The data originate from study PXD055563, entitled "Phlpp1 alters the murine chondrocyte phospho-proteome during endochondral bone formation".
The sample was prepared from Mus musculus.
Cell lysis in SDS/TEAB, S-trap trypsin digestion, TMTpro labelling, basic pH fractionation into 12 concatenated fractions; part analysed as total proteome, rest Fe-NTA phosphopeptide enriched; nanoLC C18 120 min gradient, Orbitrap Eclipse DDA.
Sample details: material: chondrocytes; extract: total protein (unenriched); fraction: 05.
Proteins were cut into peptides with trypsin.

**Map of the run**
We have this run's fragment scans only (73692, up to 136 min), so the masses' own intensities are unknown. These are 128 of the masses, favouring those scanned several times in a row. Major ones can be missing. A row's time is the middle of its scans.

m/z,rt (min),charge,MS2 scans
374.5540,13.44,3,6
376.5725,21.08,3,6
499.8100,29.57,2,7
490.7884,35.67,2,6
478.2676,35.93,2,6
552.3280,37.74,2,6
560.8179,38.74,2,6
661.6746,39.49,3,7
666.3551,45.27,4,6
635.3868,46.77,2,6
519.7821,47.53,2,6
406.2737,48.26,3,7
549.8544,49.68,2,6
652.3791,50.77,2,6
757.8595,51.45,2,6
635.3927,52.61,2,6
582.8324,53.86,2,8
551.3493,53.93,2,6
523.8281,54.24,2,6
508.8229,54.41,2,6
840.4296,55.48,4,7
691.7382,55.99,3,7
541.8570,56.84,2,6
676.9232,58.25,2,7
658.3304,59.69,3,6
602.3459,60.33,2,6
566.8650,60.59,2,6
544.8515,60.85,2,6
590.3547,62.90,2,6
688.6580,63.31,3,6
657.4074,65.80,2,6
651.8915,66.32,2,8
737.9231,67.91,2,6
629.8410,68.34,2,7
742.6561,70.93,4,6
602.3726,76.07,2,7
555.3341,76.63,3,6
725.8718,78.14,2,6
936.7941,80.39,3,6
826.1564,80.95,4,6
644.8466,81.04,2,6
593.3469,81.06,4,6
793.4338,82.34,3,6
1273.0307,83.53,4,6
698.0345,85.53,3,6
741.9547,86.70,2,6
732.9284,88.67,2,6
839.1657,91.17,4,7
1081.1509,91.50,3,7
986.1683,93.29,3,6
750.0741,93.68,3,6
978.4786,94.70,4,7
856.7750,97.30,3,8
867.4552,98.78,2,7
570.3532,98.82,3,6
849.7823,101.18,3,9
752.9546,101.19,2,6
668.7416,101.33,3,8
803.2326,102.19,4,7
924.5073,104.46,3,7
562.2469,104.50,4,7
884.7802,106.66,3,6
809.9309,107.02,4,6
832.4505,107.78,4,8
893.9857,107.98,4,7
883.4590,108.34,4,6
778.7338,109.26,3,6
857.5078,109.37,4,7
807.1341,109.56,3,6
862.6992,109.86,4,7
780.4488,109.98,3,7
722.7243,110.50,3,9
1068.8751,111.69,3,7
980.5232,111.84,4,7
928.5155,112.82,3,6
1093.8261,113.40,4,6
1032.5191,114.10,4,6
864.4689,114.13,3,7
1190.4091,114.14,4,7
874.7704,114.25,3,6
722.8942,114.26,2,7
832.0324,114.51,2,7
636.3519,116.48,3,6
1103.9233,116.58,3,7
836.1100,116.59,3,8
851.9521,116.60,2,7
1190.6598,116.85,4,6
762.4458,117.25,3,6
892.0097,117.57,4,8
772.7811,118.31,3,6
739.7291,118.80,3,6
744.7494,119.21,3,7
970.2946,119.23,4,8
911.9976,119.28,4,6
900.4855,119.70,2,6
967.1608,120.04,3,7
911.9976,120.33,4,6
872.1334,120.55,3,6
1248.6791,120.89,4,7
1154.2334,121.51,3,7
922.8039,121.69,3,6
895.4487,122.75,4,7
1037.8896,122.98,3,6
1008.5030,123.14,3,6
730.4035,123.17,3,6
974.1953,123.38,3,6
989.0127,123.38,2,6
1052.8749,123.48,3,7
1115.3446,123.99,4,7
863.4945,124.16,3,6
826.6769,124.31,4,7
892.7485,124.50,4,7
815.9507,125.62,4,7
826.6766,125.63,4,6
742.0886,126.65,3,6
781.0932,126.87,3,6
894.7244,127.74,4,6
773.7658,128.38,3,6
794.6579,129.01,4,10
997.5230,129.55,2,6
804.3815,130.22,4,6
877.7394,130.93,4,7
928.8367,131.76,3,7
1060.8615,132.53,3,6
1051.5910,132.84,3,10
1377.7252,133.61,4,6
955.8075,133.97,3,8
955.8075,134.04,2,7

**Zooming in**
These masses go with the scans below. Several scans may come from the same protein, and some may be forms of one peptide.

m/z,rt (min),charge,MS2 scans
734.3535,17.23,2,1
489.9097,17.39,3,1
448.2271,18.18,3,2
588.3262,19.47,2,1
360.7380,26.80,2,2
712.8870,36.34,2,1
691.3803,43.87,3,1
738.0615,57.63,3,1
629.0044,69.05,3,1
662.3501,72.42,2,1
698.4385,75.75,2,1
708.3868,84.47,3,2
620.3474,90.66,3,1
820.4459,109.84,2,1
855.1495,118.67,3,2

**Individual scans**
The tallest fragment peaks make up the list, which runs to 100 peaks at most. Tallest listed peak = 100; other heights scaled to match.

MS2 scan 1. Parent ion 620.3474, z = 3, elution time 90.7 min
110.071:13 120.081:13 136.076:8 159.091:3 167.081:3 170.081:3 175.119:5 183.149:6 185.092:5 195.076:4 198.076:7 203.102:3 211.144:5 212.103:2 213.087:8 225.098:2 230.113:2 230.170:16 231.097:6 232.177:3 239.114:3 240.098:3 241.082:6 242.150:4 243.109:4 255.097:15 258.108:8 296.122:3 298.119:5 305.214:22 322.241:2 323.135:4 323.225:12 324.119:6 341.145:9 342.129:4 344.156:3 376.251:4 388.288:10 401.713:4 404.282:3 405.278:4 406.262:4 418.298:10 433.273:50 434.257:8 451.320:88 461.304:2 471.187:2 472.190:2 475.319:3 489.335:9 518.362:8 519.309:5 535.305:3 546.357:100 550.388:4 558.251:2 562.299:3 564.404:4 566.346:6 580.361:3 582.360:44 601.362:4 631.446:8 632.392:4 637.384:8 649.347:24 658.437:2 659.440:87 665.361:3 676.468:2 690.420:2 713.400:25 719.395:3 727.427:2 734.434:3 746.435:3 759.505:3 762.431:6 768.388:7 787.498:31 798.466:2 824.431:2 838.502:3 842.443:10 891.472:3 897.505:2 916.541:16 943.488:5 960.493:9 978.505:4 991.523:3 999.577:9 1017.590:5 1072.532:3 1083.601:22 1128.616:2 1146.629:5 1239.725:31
Labelled peaks: 451.320: y1 +K[+304.2071] | 582.360: y2 +M | 713.400: y3 +M | 842.443: y4 +E | 943.488: y5 +T | 1072.532: y6 +E | 433.273: b1 +[+304.2071]-Q | 546.357: b2 +L | 659.440: b3 +L | 787.498: b4 +Q | 916.541: b5 +E | 1017.590: b6 +T | 1146.629: b7 +E | 824.431: y4-18 | 999.577: b6-18 | 1128.616: b7-18 | 405.278: a1 | 518.362: a2 | 631.446: a3 | 759.505: a4 | 203.102: ET-28 internal | 213.087: ET-18 internal | 230.113: QE-28 internal | 231.097: ET internal | 240.098: QE-18 internal | 242.150: LQ internal | 258.108: QE internal | 305.214: whole tag
Proposed peptides:
1. [+304.2071]-QLLQETEMMK[+304.2071] [99%]

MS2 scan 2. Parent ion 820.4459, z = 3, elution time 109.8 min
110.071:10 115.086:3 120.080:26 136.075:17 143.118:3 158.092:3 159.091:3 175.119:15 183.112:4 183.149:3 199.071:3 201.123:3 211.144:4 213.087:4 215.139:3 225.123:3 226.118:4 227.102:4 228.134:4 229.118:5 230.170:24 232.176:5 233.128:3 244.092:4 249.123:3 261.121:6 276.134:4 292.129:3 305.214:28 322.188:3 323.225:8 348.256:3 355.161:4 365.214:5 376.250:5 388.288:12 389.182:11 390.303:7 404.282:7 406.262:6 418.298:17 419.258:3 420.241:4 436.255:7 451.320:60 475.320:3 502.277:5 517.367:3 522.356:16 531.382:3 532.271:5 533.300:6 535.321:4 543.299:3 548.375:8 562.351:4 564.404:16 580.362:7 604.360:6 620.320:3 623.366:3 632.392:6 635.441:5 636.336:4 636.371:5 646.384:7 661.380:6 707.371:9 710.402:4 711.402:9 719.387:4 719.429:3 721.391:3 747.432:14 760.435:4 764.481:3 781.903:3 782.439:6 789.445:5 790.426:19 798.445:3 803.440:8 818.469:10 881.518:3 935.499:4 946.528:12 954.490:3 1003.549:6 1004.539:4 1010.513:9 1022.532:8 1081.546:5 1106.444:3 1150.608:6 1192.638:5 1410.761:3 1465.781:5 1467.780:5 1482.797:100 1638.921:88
Labelled peaks: 451.320: y1 +K[+304.2071] | 580.362: y2 +E | 711.402: y3 +M | 782.439: y4 +A | 419.258: b1 +[+304.2071]-N | 533.300: b2 +N | 646.384: b3 +I | 747.432: b4 +T | 818.469: b5 +A | 946.528: b6 +Q | 1003.549: b7 +G | 1150.608: b8 +F | 562.351: y2-18 | 719.387: y10-18^2 | 120.080: imm F | 305.214: whole tag
Proposed peptides:
1. [+304.2071]-NNITAQGFQDIAVAMEK[+304.2071] picked at isotope +1 [98%]

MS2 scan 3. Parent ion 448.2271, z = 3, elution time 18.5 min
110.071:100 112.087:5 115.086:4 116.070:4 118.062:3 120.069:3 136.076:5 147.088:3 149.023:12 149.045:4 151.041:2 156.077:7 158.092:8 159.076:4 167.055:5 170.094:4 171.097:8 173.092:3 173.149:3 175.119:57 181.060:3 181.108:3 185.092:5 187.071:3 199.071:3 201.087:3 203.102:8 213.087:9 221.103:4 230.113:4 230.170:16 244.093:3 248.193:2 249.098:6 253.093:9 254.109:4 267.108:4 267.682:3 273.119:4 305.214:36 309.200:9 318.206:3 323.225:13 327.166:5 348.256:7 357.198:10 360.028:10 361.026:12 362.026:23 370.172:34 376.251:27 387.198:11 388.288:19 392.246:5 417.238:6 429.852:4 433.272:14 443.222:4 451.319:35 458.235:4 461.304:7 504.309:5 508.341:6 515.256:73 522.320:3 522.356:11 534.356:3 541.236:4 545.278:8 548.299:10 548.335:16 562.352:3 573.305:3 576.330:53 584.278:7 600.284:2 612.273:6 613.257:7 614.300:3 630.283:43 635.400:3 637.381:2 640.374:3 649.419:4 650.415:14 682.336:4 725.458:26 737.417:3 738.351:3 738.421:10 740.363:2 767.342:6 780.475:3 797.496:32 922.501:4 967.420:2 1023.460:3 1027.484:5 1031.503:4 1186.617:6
Labelled peaks: 175.119: y1 +R | 387.198: y3 +PD | 458.235: y4 +A | 515.256: y5 +G | 630.283: y6 +N[+0.9840] | 767.342: y7 +H | 967.420: y9 +AE | 376.251: b1 +[+304.2071]-A | 576.330: b3 +AE | 357.198: b4^2 +H | 443.222: b6^2 +N[+0.9840]G | 158.092: y1-17 | 273.119: y2-17 | 370.172: y3-17 | 612.273: y6-18 | 613.257: y6-17 | 348.256: a1 | 548.335: a3 | 173.092: AE-28 internal | 185.092: PD-28 internal | 201.087: AE internal | 213.087: PD internal | 244.093: N[+0.9840]GA internal | 249.098: EH-18 internal | 253.093: HN[+0.9840] internal | 267.108: EH internal | 110.071: imm H | 112.087: imm R-17 | 305.214: whole tag
Proposed peptides:
1. [+304.2071]-AAEHN[+0.9840]GAPDR [99%]

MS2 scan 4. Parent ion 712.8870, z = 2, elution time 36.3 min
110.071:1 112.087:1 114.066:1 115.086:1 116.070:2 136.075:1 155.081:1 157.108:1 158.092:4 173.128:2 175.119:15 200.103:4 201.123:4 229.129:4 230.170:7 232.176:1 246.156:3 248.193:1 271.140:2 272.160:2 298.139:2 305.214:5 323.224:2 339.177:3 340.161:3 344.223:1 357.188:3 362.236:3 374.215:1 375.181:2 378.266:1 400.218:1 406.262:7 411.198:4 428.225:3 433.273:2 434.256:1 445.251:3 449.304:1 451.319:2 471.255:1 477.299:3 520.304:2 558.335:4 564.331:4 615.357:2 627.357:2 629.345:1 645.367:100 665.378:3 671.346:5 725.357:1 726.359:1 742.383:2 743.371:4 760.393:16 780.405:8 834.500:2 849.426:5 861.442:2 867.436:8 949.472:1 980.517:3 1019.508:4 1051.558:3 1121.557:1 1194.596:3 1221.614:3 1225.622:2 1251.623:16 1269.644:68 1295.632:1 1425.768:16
Labelled peaks: 175.119: y1 +R | 246.156: y2 +A | 374.215: y3 +Q | 445.251: y4 +A | 558.335: y5 +I | 645.367: y6 +S | 760.393: y7 +N[+0.9840] | 861.442: y8 +T | 1019.508: y10 +AS | 406.262: b1 +[+304.2071]-T | 477.299: b2 +A | 564.331: b3 +S | 665.378: b4 +T | 780.405: b5 +N[+0.9840] | 867.436: b6 +S | 980.517: b7 +I | 1051.558: b8 +A | 157.108: y1-18 | 158.092: y1-17 | 229.129: y2-17 | 357.188: y3-17 | 428.225: y4-17 | 627.357: y6-18 | 742.383: y7-18 | 743.371: y7-17 | 849.426: b6-18 | 378.266: a1 | 449.304: a2 | 173.128: SI-28 internal | 200.103: AQ internal | 201.123: SI internal | 271.140: AQA internal | 272.160: SIA internal | 400.218: SIAQ internal | 112.087: imm R-17 | 305.214: whole tag
Proposed peptides:
1. [+304.2071]-TASTN[+0.9840]SIAQAR [99%]

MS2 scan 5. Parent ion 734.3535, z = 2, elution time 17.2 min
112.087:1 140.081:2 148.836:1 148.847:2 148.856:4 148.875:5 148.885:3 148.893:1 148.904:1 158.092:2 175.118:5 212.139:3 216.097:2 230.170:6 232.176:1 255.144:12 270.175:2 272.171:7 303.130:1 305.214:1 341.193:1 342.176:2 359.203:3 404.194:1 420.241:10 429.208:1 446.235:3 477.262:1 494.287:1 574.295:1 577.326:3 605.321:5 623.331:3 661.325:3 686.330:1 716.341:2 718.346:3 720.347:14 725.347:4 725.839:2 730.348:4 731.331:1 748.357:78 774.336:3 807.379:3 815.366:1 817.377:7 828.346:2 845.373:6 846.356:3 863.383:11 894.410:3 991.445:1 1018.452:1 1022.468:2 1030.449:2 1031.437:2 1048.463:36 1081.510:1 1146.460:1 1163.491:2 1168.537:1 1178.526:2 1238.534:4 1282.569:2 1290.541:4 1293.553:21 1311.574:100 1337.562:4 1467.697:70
Labelled peaks: 175.118: y1 +R | 272.171: y2 +P | 359.203: y3 +S | 446.235: y4 +S | 574.295: y5 +Q | 661.325: y6 +S | 748.357: y7 +S | 863.383: y8 +N[+0.9840] | 991.445: y9 +Q | 1048.463: y10 +G | 420.241: b1 +[+304.2071]-D | 477.262: b2 +G | 605.321: b3 +Q | 720.347: b4 +N[+0.9840] | 807.379: b5 +S | 894.410: b6 +S | 1022.468: b7 +Q | 158.092: y1-17 | 255.144: y2-17 | 341.193: y3-18 | 342.176: y3-17 | 429.208: y4-17 | 730.348: y7-18 | 731.331: y7-17 | 845.373: y8-18 | 846.356: y8-17 | 1030.449: y10-18 | 1031.437: y10-17 | 1178.526: b9-18 | 577.326: a3 | 725.347: p-18^2 | 725.839: p-17^2 | 1467.697: p | 216.097: SQ internal | 303.130: SSQ internal | 112.087: imm R-17 | 305.214: whole tag
Proposed peptides:
1. [+304.2071]-DGQN[+0.9840]SSQSSPR [99%]

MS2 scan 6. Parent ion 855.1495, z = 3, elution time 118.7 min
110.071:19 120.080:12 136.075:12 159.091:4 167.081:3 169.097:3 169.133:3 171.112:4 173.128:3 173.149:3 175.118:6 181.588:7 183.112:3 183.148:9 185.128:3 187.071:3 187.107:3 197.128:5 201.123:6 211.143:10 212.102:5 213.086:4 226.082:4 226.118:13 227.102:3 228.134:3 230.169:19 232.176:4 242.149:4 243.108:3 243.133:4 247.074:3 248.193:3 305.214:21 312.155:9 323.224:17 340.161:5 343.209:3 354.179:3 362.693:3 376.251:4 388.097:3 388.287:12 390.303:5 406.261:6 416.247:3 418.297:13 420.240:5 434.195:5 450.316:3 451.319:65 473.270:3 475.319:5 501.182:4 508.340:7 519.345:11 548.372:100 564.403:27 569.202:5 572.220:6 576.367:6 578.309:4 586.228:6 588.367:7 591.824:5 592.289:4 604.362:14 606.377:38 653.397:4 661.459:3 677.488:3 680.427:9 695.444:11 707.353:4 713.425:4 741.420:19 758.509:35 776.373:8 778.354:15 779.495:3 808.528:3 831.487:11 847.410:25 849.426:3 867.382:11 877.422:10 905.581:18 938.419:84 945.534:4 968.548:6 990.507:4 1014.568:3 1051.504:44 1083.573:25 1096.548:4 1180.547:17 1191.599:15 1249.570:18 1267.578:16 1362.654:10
Labelled peaks: 451.319: y1 +K[+304.2071] | 548.372: y2 +P | 661.459: y3 +I | 758.509: y4 +P | 578.309: b3 +[+304.2071]-GTD | 707.353: b4 +E | 867.382: b5 +C[+57.0215] | 938.419: b6 +A | 1051.504: b7 +I | 1180.547: b8 +E | 1267.578: b9 +S | 1249.570: b9-18 | 1362.654: b10-18 | 242.149: AVA internal | 305.214: whole tag
Proposed peptides:
1. [+304.2071]-GTDEC[+57.0215]AIESIAVAAIPIPK[+304.2071] [98%]
Likely co-fragmented peptide: [+304.2071]-TISPQNMDILQNPLMIK[+304.2071] (3+), giving 519.345: b2 | 564.403: y2 | 606.377: b3 | 695.444: y3 | 808.528: y4 | 831.487: b5 | 905.581: y5 | 945.534: b6 | 1191.599: b8

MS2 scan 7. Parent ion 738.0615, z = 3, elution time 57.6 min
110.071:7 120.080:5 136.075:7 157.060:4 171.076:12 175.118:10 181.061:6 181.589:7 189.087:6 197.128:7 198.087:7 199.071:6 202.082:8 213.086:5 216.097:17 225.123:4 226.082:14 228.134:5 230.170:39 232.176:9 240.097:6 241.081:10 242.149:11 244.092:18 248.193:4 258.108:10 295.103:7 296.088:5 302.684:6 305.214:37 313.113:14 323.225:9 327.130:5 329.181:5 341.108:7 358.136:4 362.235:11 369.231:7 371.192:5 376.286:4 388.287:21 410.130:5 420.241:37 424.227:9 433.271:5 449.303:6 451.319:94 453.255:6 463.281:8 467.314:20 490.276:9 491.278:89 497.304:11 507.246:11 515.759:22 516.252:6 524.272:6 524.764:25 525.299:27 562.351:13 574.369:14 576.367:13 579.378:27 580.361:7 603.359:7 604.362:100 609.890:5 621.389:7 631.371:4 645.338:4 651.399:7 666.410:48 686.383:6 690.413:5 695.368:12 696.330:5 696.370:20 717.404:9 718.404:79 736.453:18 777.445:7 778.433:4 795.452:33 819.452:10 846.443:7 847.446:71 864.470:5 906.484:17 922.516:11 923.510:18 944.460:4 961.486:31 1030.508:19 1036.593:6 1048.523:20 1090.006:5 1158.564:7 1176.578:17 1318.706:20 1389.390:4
Labelled peaks: 451.319: y1 +K[+304.2071] | 579.378: y2 +Q | 666.410: y3 +S | 795.452: y4 +E | 923.510: y5 +Q | 1036.593: y6 +L | 420.241: b1 +[+304.2071]-D | 491.278: b2 +A | 604.362: b3 +L | 718.404: b4 +N | 847.446: b5 +E | 961.486: b6 +N | 1048.523: b7 +S | 1176.578: b8 +Q | 562.351: y2-17 | 777.445: y4-18 | 906.484: y5-17 | 453.255: y5-18^2 | 944.460: b6-17 | 1030.508: b7-18 | 1158.564: b8-18 | 463.281: a2 | 576.367: a3 | 690.413: a4 | 819.452: a5 | 198.087: SQ-18 internal | 202.082: NS internal | 216.097: SQ internal | 226.082: NE-18 internal | 228.134: LN internal | 240.097: QE-18 internal | 242.149: QL internal | 244.092: NE internal | 258.108: QE internal | 329.181: SQL internal | 358.136: NEN internal | 371.192: LQE internal | 305.214: whole tag
Proposed peptides:
1. [+304.2071]-DALNENSQLQESQK[+304.2071] [99%]

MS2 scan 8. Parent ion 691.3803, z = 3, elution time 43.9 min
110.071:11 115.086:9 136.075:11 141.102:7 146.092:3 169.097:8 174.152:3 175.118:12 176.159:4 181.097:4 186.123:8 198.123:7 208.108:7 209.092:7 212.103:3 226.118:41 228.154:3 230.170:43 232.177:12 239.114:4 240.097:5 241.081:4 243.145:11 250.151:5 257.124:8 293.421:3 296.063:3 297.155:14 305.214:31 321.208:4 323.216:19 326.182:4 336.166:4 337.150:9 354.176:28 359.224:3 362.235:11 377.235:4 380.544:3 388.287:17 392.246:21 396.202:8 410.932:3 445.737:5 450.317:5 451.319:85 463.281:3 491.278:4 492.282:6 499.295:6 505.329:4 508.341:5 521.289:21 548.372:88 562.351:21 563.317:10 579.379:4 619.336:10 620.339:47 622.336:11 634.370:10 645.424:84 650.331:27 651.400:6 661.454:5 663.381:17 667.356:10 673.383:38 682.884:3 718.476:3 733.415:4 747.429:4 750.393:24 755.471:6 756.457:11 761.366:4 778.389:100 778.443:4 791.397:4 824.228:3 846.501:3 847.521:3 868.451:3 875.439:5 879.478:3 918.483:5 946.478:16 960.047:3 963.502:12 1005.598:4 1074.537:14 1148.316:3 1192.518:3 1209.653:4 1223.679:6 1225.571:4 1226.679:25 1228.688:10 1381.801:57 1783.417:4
Labelled peaks: 451.319: y1 +K[+304.2071] | 548.372: y2 +P | 645.424: y3 +P | 323.216: y3^2 | 392.246: b1 +[+304.2071]-S | 521.289: b2 +E | 650.331: b3 +E | 778.389: b4 +Q | 875.439: b5 +P | 946.478: b6 +A | 1074.537: b7 +Q | 755.471: y4-18 | 756.457: y4-17 | 761.366: b4-17 | 622.336: a3 | 750.393: a4 | 918.483: a6 | 297.155: QPA internal | 354.176: QPQ internal | 305.214: whole tag
Proposed peptides:
1. [+304.2071]-SEEQPAQPQQPPK[+304.2071] [99%]

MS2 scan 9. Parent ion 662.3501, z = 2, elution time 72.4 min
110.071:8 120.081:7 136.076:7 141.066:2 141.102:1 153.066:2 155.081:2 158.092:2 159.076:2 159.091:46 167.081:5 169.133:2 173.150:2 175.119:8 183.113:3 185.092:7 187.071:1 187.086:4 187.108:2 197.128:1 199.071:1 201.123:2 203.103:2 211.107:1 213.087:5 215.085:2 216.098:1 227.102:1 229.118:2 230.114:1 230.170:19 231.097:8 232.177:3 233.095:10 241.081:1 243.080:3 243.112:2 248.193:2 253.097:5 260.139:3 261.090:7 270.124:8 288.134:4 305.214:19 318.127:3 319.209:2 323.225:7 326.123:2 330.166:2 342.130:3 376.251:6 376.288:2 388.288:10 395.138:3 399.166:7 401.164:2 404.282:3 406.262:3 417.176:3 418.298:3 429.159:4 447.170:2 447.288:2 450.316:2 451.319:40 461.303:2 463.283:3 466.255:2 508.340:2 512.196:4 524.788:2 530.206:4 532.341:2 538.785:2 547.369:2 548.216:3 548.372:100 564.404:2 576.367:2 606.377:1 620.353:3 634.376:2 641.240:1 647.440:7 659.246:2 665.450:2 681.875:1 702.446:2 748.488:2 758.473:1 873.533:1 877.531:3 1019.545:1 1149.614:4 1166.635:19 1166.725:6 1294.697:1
Labelled peaks: 451.319: y1 +K[+304.2071] | 548.372: y2 +P | 647.440: y3 +V | 877.531: y5 +TE | 261.090: b2 +EM | 447.170: b3 +W | 548.216: b4 +T | 758.473: y4-18 | 243.080: b2-18 | 429.159: b3-18 | 530.206: b4-18 | 659.246: b5-18 | 233.095: a2 | 169.133: VP-28 internal | 197.128: VP internal | 201.123: EV-28 internal | 203.103: TE-28 internal | 211.107: EV-18 internal | 213.087: TE-18 internal | 229.118: EV internal | 231.097: TE internal | 260.139: WT-28 internal | 270.124: WT-18 internal | 288.134: WT internal | 318.127: MW internal | 330.166: TEV internal | 399.166: WTE-18 internal | 417.176: WTE internal | 159.091: imm W | 305.214: whole tag
Proposed peptides:
1. EMWTEVPK[+304.2071] [99%]

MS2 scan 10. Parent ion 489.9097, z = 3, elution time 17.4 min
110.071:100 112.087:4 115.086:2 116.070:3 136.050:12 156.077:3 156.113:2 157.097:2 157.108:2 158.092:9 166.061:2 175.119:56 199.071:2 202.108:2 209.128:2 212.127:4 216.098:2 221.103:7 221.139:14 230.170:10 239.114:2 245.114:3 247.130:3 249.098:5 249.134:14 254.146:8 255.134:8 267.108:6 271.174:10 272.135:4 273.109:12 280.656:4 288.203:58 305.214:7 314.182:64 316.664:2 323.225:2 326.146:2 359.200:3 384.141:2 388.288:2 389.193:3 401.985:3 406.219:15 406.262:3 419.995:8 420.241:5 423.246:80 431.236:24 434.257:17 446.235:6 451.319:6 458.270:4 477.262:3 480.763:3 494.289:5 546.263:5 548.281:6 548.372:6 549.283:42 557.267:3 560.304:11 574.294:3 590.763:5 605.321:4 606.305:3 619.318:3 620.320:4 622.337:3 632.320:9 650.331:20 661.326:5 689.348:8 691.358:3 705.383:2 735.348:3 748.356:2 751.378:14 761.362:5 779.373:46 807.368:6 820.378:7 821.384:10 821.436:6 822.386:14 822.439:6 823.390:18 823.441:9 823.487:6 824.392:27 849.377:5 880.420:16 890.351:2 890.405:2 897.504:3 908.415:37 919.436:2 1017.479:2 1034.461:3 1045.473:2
Labelled peaks: 175.119: y1 +R | 359.200: y3 +SP | 446.235: y4 +S | 574.294: y5 +Q | 661.326: y6 +S | 748.356: y7 +S | 420.241: b1 +[+304.2071]-D | 477.262: b2 +G | 605.321: b3 +Q | 157.108: y1-18 | 158.092: y1-17 | 557.267: y5-17 | 112.087: imm R-17 | 305.214: whole tag
Proposed peptides:
1. [+304.2071]-DGQNSSQSSPR picked at isotope +1 [85%]
2. something else [15%]

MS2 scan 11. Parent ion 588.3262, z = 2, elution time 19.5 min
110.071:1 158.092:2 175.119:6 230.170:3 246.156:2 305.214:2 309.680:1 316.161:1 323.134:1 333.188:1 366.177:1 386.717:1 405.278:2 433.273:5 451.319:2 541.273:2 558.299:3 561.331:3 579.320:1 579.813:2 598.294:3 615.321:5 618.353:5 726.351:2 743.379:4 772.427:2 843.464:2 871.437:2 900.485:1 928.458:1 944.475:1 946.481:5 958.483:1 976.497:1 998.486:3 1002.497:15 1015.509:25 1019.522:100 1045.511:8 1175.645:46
Labelled peaks: 175.119: y1 +R | 333.188: y3 +GT | 558.299: y6 +PGA | 615.321: y7 +G | 743.379: y8 +Q | 433.273: b1 +[+304.2071]-Q | 561.331: b2 +Q | 618.353: b3 +G | 772.427: b5 +PG | 843.464: b6 +A | 900.485: b7 +G | 158.092: y1-17 | 316.161: y3-17 | 541.273: y6-17 | 598.294: y7-17 | 726.351: y8-17 | 405.278: a1 | 579.320: p-18^2 | 579.813: p-17^2 | 1175.645: p | 305.214: whole tag
Proposed peptides:
1. [+304.2071]-QQGPGAGTR [99%]

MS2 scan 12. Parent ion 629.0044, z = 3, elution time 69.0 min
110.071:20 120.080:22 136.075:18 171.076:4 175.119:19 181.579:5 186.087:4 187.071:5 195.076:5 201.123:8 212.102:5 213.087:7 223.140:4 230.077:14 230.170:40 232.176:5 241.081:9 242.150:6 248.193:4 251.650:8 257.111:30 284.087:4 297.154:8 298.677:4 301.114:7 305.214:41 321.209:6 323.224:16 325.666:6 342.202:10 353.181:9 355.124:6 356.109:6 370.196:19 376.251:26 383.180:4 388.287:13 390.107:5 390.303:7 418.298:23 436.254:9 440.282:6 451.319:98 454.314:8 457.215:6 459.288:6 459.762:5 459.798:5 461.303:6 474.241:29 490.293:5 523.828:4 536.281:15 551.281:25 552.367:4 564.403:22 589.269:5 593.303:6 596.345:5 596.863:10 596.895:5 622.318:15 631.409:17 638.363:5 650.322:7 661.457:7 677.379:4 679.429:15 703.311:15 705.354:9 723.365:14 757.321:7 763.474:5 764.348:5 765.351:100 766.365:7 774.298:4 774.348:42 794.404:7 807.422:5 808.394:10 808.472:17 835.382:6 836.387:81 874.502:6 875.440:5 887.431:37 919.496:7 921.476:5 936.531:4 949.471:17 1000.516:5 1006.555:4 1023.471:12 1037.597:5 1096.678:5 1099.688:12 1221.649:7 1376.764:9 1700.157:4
Labelled peaks: 451.319: y1 +K[+304.2071] | 564.403: y2 +L | 679.429: y3 +D | 808.472: y4 +E | 936.531: y5 +Q | 376.251: b1 +[+304.2071]-A | 536.281: b2 +C[+57.0215] | 593.303: b3 +G | 650.322: b4 +G | 765.351: b5 +D | 836.387: b6 +A | 949.471: b7 +I | 919.496: y5-17 | 459.762: y5-18^2 | 808.394: a6 | 921.476: a7 | 230.077: GGD internal | 301.114: GGDA internal | 390.107: C[+57.0215]GGD internal | 305.214: whole tag
Proposed peptides:
1. [+304.2071]-AC[+57.0215]GGDAIQEDLK[+304.2071] [99%]

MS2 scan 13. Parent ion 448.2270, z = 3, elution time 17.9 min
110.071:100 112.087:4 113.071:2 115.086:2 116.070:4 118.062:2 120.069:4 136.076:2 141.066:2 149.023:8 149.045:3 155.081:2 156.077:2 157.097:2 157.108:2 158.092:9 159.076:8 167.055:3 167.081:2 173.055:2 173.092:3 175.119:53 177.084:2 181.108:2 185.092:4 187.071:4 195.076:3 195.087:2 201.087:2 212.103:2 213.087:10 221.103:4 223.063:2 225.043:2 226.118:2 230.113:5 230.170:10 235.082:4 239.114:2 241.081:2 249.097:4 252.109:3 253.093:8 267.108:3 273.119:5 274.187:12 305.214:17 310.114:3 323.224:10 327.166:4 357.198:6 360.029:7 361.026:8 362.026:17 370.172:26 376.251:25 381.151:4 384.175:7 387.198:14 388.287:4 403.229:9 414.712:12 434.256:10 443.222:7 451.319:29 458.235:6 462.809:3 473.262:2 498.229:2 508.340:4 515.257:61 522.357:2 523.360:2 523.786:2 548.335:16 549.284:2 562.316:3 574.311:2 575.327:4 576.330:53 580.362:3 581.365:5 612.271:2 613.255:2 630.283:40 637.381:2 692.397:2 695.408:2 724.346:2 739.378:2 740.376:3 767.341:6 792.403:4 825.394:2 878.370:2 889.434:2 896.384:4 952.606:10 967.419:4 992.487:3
Same precursor as scan 3. The peaks in common include scan 3's b6^2, y1, y3, y4, y5, y6, y7 and y9.
Labelled peaks: 175.119: y1 +R | 387.198: y3 +PD | 458.235: y4 +A | 515.257: y5 +G | 630.283: y6 +N[+0.9840] | 767.341: y7 +H | 384.175: y7^2 | 896.384: y8 +E | 967.419: y9 +A | 376.251: b1 +[+304.2071]-A | 576.330: b3 +AE | 357.198: b4^2 +H | 414.712: b5^2 +N[+0.9840] | 443.222: b6^2 +G | 157.108: y1-18 | 158.092: y1-17 | 273.119: y2-17 | 370.172: y3-17 | 498.229: y5-17 | 612.271: y6-18 | 613.255: y6-17 | 878.370: y8-18 | 548.335: a3 | 173.055: N[+0.9840]G internal | 173.092: AE-28 internal | 185.092: PD-28 internal | 201.087: AE internal | 213.087: PD internal | 226.118: GAP internal | 239.114: EH-28 internal | 249.097: EH-18 internal | 253.093: HN[+0.9840] internal | 267.108: EH internal | 310.114: HN[+0.9840]G internal | 381.151: HN[+0.9840]GA internal | 110.071: imm H | 112.087: imm R-17 | 305.214: whole tag
Proposed peptides:
1. [+304.2071]-AAEHN[+0.9840]GAPDR [99%]

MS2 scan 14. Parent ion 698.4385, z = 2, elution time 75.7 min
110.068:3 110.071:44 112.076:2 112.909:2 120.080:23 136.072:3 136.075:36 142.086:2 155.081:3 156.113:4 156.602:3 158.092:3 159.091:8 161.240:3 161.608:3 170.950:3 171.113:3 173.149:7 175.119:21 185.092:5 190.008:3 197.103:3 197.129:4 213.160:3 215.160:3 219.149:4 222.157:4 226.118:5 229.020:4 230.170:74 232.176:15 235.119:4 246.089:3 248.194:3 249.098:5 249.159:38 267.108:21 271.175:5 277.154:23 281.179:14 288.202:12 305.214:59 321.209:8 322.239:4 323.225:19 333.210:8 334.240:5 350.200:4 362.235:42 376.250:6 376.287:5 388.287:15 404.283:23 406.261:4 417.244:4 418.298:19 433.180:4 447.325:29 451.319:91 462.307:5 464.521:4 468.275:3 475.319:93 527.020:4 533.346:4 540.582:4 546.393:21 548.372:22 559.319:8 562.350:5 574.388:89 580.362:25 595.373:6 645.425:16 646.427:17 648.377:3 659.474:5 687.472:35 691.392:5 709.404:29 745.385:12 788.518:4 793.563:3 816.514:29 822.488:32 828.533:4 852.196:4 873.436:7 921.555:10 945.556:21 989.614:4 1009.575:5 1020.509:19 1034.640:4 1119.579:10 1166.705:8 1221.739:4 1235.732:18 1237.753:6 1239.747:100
Labelled peaks: 451.319: y1 +K[+304.2071] | 580.362: y2 +E | 709.404: y3 +E | 822.488: y4 +I | 921.555: y5 +V | 1034.640: y6 +L | 362.235: b1 +[+304.2071]-G | 475.319: b2 +L | 574.388: b3 +V | 687.472: b4 +I | 816.514: b5 +E | 945.556: b6 +E | 562.350: y2-18 | 691.392: y3-18 | 334.240: a1 | 447.325: a2 | 546.393: a3 | 659.474: a4 | 788.518: a5 | 305.214: whole tag
Proposed peptides:
1. [+304.2071]-GLVIEEK[+304.2071] [99%]

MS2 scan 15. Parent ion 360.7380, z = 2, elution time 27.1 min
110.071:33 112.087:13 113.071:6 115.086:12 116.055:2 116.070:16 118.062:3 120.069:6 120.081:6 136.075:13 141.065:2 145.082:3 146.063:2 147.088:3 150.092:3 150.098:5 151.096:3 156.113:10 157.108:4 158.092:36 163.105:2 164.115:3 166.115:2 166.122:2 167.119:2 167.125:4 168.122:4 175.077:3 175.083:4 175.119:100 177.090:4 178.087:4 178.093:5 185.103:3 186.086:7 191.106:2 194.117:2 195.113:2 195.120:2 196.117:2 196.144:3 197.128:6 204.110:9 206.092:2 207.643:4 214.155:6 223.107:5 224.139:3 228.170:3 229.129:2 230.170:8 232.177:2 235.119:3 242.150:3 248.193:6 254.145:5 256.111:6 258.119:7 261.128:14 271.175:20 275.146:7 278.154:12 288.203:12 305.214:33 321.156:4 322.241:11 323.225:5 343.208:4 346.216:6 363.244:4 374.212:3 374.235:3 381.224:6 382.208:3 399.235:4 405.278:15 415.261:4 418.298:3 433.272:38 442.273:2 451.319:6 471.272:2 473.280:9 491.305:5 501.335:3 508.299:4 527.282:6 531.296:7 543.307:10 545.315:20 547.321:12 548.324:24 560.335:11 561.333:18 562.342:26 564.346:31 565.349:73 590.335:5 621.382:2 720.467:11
Labelled peaks: no ion series assigned
Proposed peptides: no confident match

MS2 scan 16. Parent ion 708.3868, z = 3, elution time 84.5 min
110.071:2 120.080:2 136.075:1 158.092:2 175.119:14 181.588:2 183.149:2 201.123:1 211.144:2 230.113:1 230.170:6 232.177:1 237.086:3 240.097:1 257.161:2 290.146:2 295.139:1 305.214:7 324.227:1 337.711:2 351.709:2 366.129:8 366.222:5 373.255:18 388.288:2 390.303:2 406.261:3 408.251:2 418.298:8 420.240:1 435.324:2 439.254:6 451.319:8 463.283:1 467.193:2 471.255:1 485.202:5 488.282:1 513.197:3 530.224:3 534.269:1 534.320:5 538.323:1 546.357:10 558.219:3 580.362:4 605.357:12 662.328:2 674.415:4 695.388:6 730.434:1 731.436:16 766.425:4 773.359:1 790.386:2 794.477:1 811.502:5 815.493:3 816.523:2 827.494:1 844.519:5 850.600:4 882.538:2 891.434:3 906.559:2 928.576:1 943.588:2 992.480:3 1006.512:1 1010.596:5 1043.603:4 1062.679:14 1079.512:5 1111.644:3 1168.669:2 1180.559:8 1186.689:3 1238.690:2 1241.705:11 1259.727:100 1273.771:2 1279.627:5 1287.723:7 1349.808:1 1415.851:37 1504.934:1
Labelled peaks: 175.119: y1 +R | 290.146: y2 +D | 534.269: y4 +MI | 662.328: y5 +Q | 790.386: y6 +Q | 891.434: y7 +T | 992.480: y8 +T | 1079.512: y9 +S | 1180.559: y10 +T | 1279.627: y11 +V | 418.298: b1 +[+304.2071]-L | 546.357: b2 +Q | 674.415: b3 +Q | 731.436: b4 +G | 844.519: b5 +I | 943.588: b6 +V | 158.092: y1-17 | 773.359: y6-17 | 827.494: b5-17 | 390.303: a1 | 816.523: a5 | 305.214: whole tag
Proposed peptides:
1. [+304.2071]-LQQGIVTSTTQQMIDR [99%]

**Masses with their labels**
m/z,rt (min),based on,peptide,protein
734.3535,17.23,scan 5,[+304.2071]-DGQN[+0.9840]SSQSSPR,Carmil1
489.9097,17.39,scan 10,[+304.2071]-DGQNSSQSSPR picked at isotope +1,Carmil1
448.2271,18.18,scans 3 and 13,[+304.2071]-AAEHN[+0.9840]GAPDR,Carmil1
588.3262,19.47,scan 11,[+304.2071]-QQGPGAGTR,Taf6l
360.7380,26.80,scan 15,not assigned,-
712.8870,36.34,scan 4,[+304.2071]-TASTN[+0.9840]SIAQAR,Gng12
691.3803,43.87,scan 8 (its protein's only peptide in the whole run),[+304.2071]-SEEQPAQPQQPPK[+304.2071],Gramd4 (rests on one peptide)
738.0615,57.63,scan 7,[+304.2071]-DALNENSQLQESQK[+304.2071],Mia2
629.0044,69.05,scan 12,[+304.2071]-AC[+57.0215]GGDAIQEDLK[+304.2071],Carmil1
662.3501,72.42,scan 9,EMWTEVPK[+304.2071],Snrpd2
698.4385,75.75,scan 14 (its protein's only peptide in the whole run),[+304.2071]-GLVIEEK[+304.2071],Ppcs (rests on one peptide)
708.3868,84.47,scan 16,[+304.2071]-LQQGIVTSTTQQMIDR,Carmil1
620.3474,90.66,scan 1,[+304.2071]-QLLQETEMMK[+304.2071],Mia2
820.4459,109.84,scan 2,[+304.2071]-NNITAQGFQDIAVAMEK[+304.2071] picked at isotope +1,Carmil1
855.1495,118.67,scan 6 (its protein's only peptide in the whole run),[+304.2071]-GTDEC[+57.0215]AIESIAVAAIPIPK[+304.2071],Ctsc (rests on one peptide)

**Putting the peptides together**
- Scans 1 and 7: 2 peptides of Melanoma inhibitory activity protein 2 (Mia2, Q91ZV0). These scans cover residues 807-830 of its 1396 residues.
- Scans 2, 3, 5, 10, 12, 13 and 16: 5 peptides of F-actin-uncapping protein LRRC16A (Carmil1, Q6EDY6). These scans cover residues 613-629, 682-697, 711-722, 1115-1124 and 1315-1325 of its 1374 residues.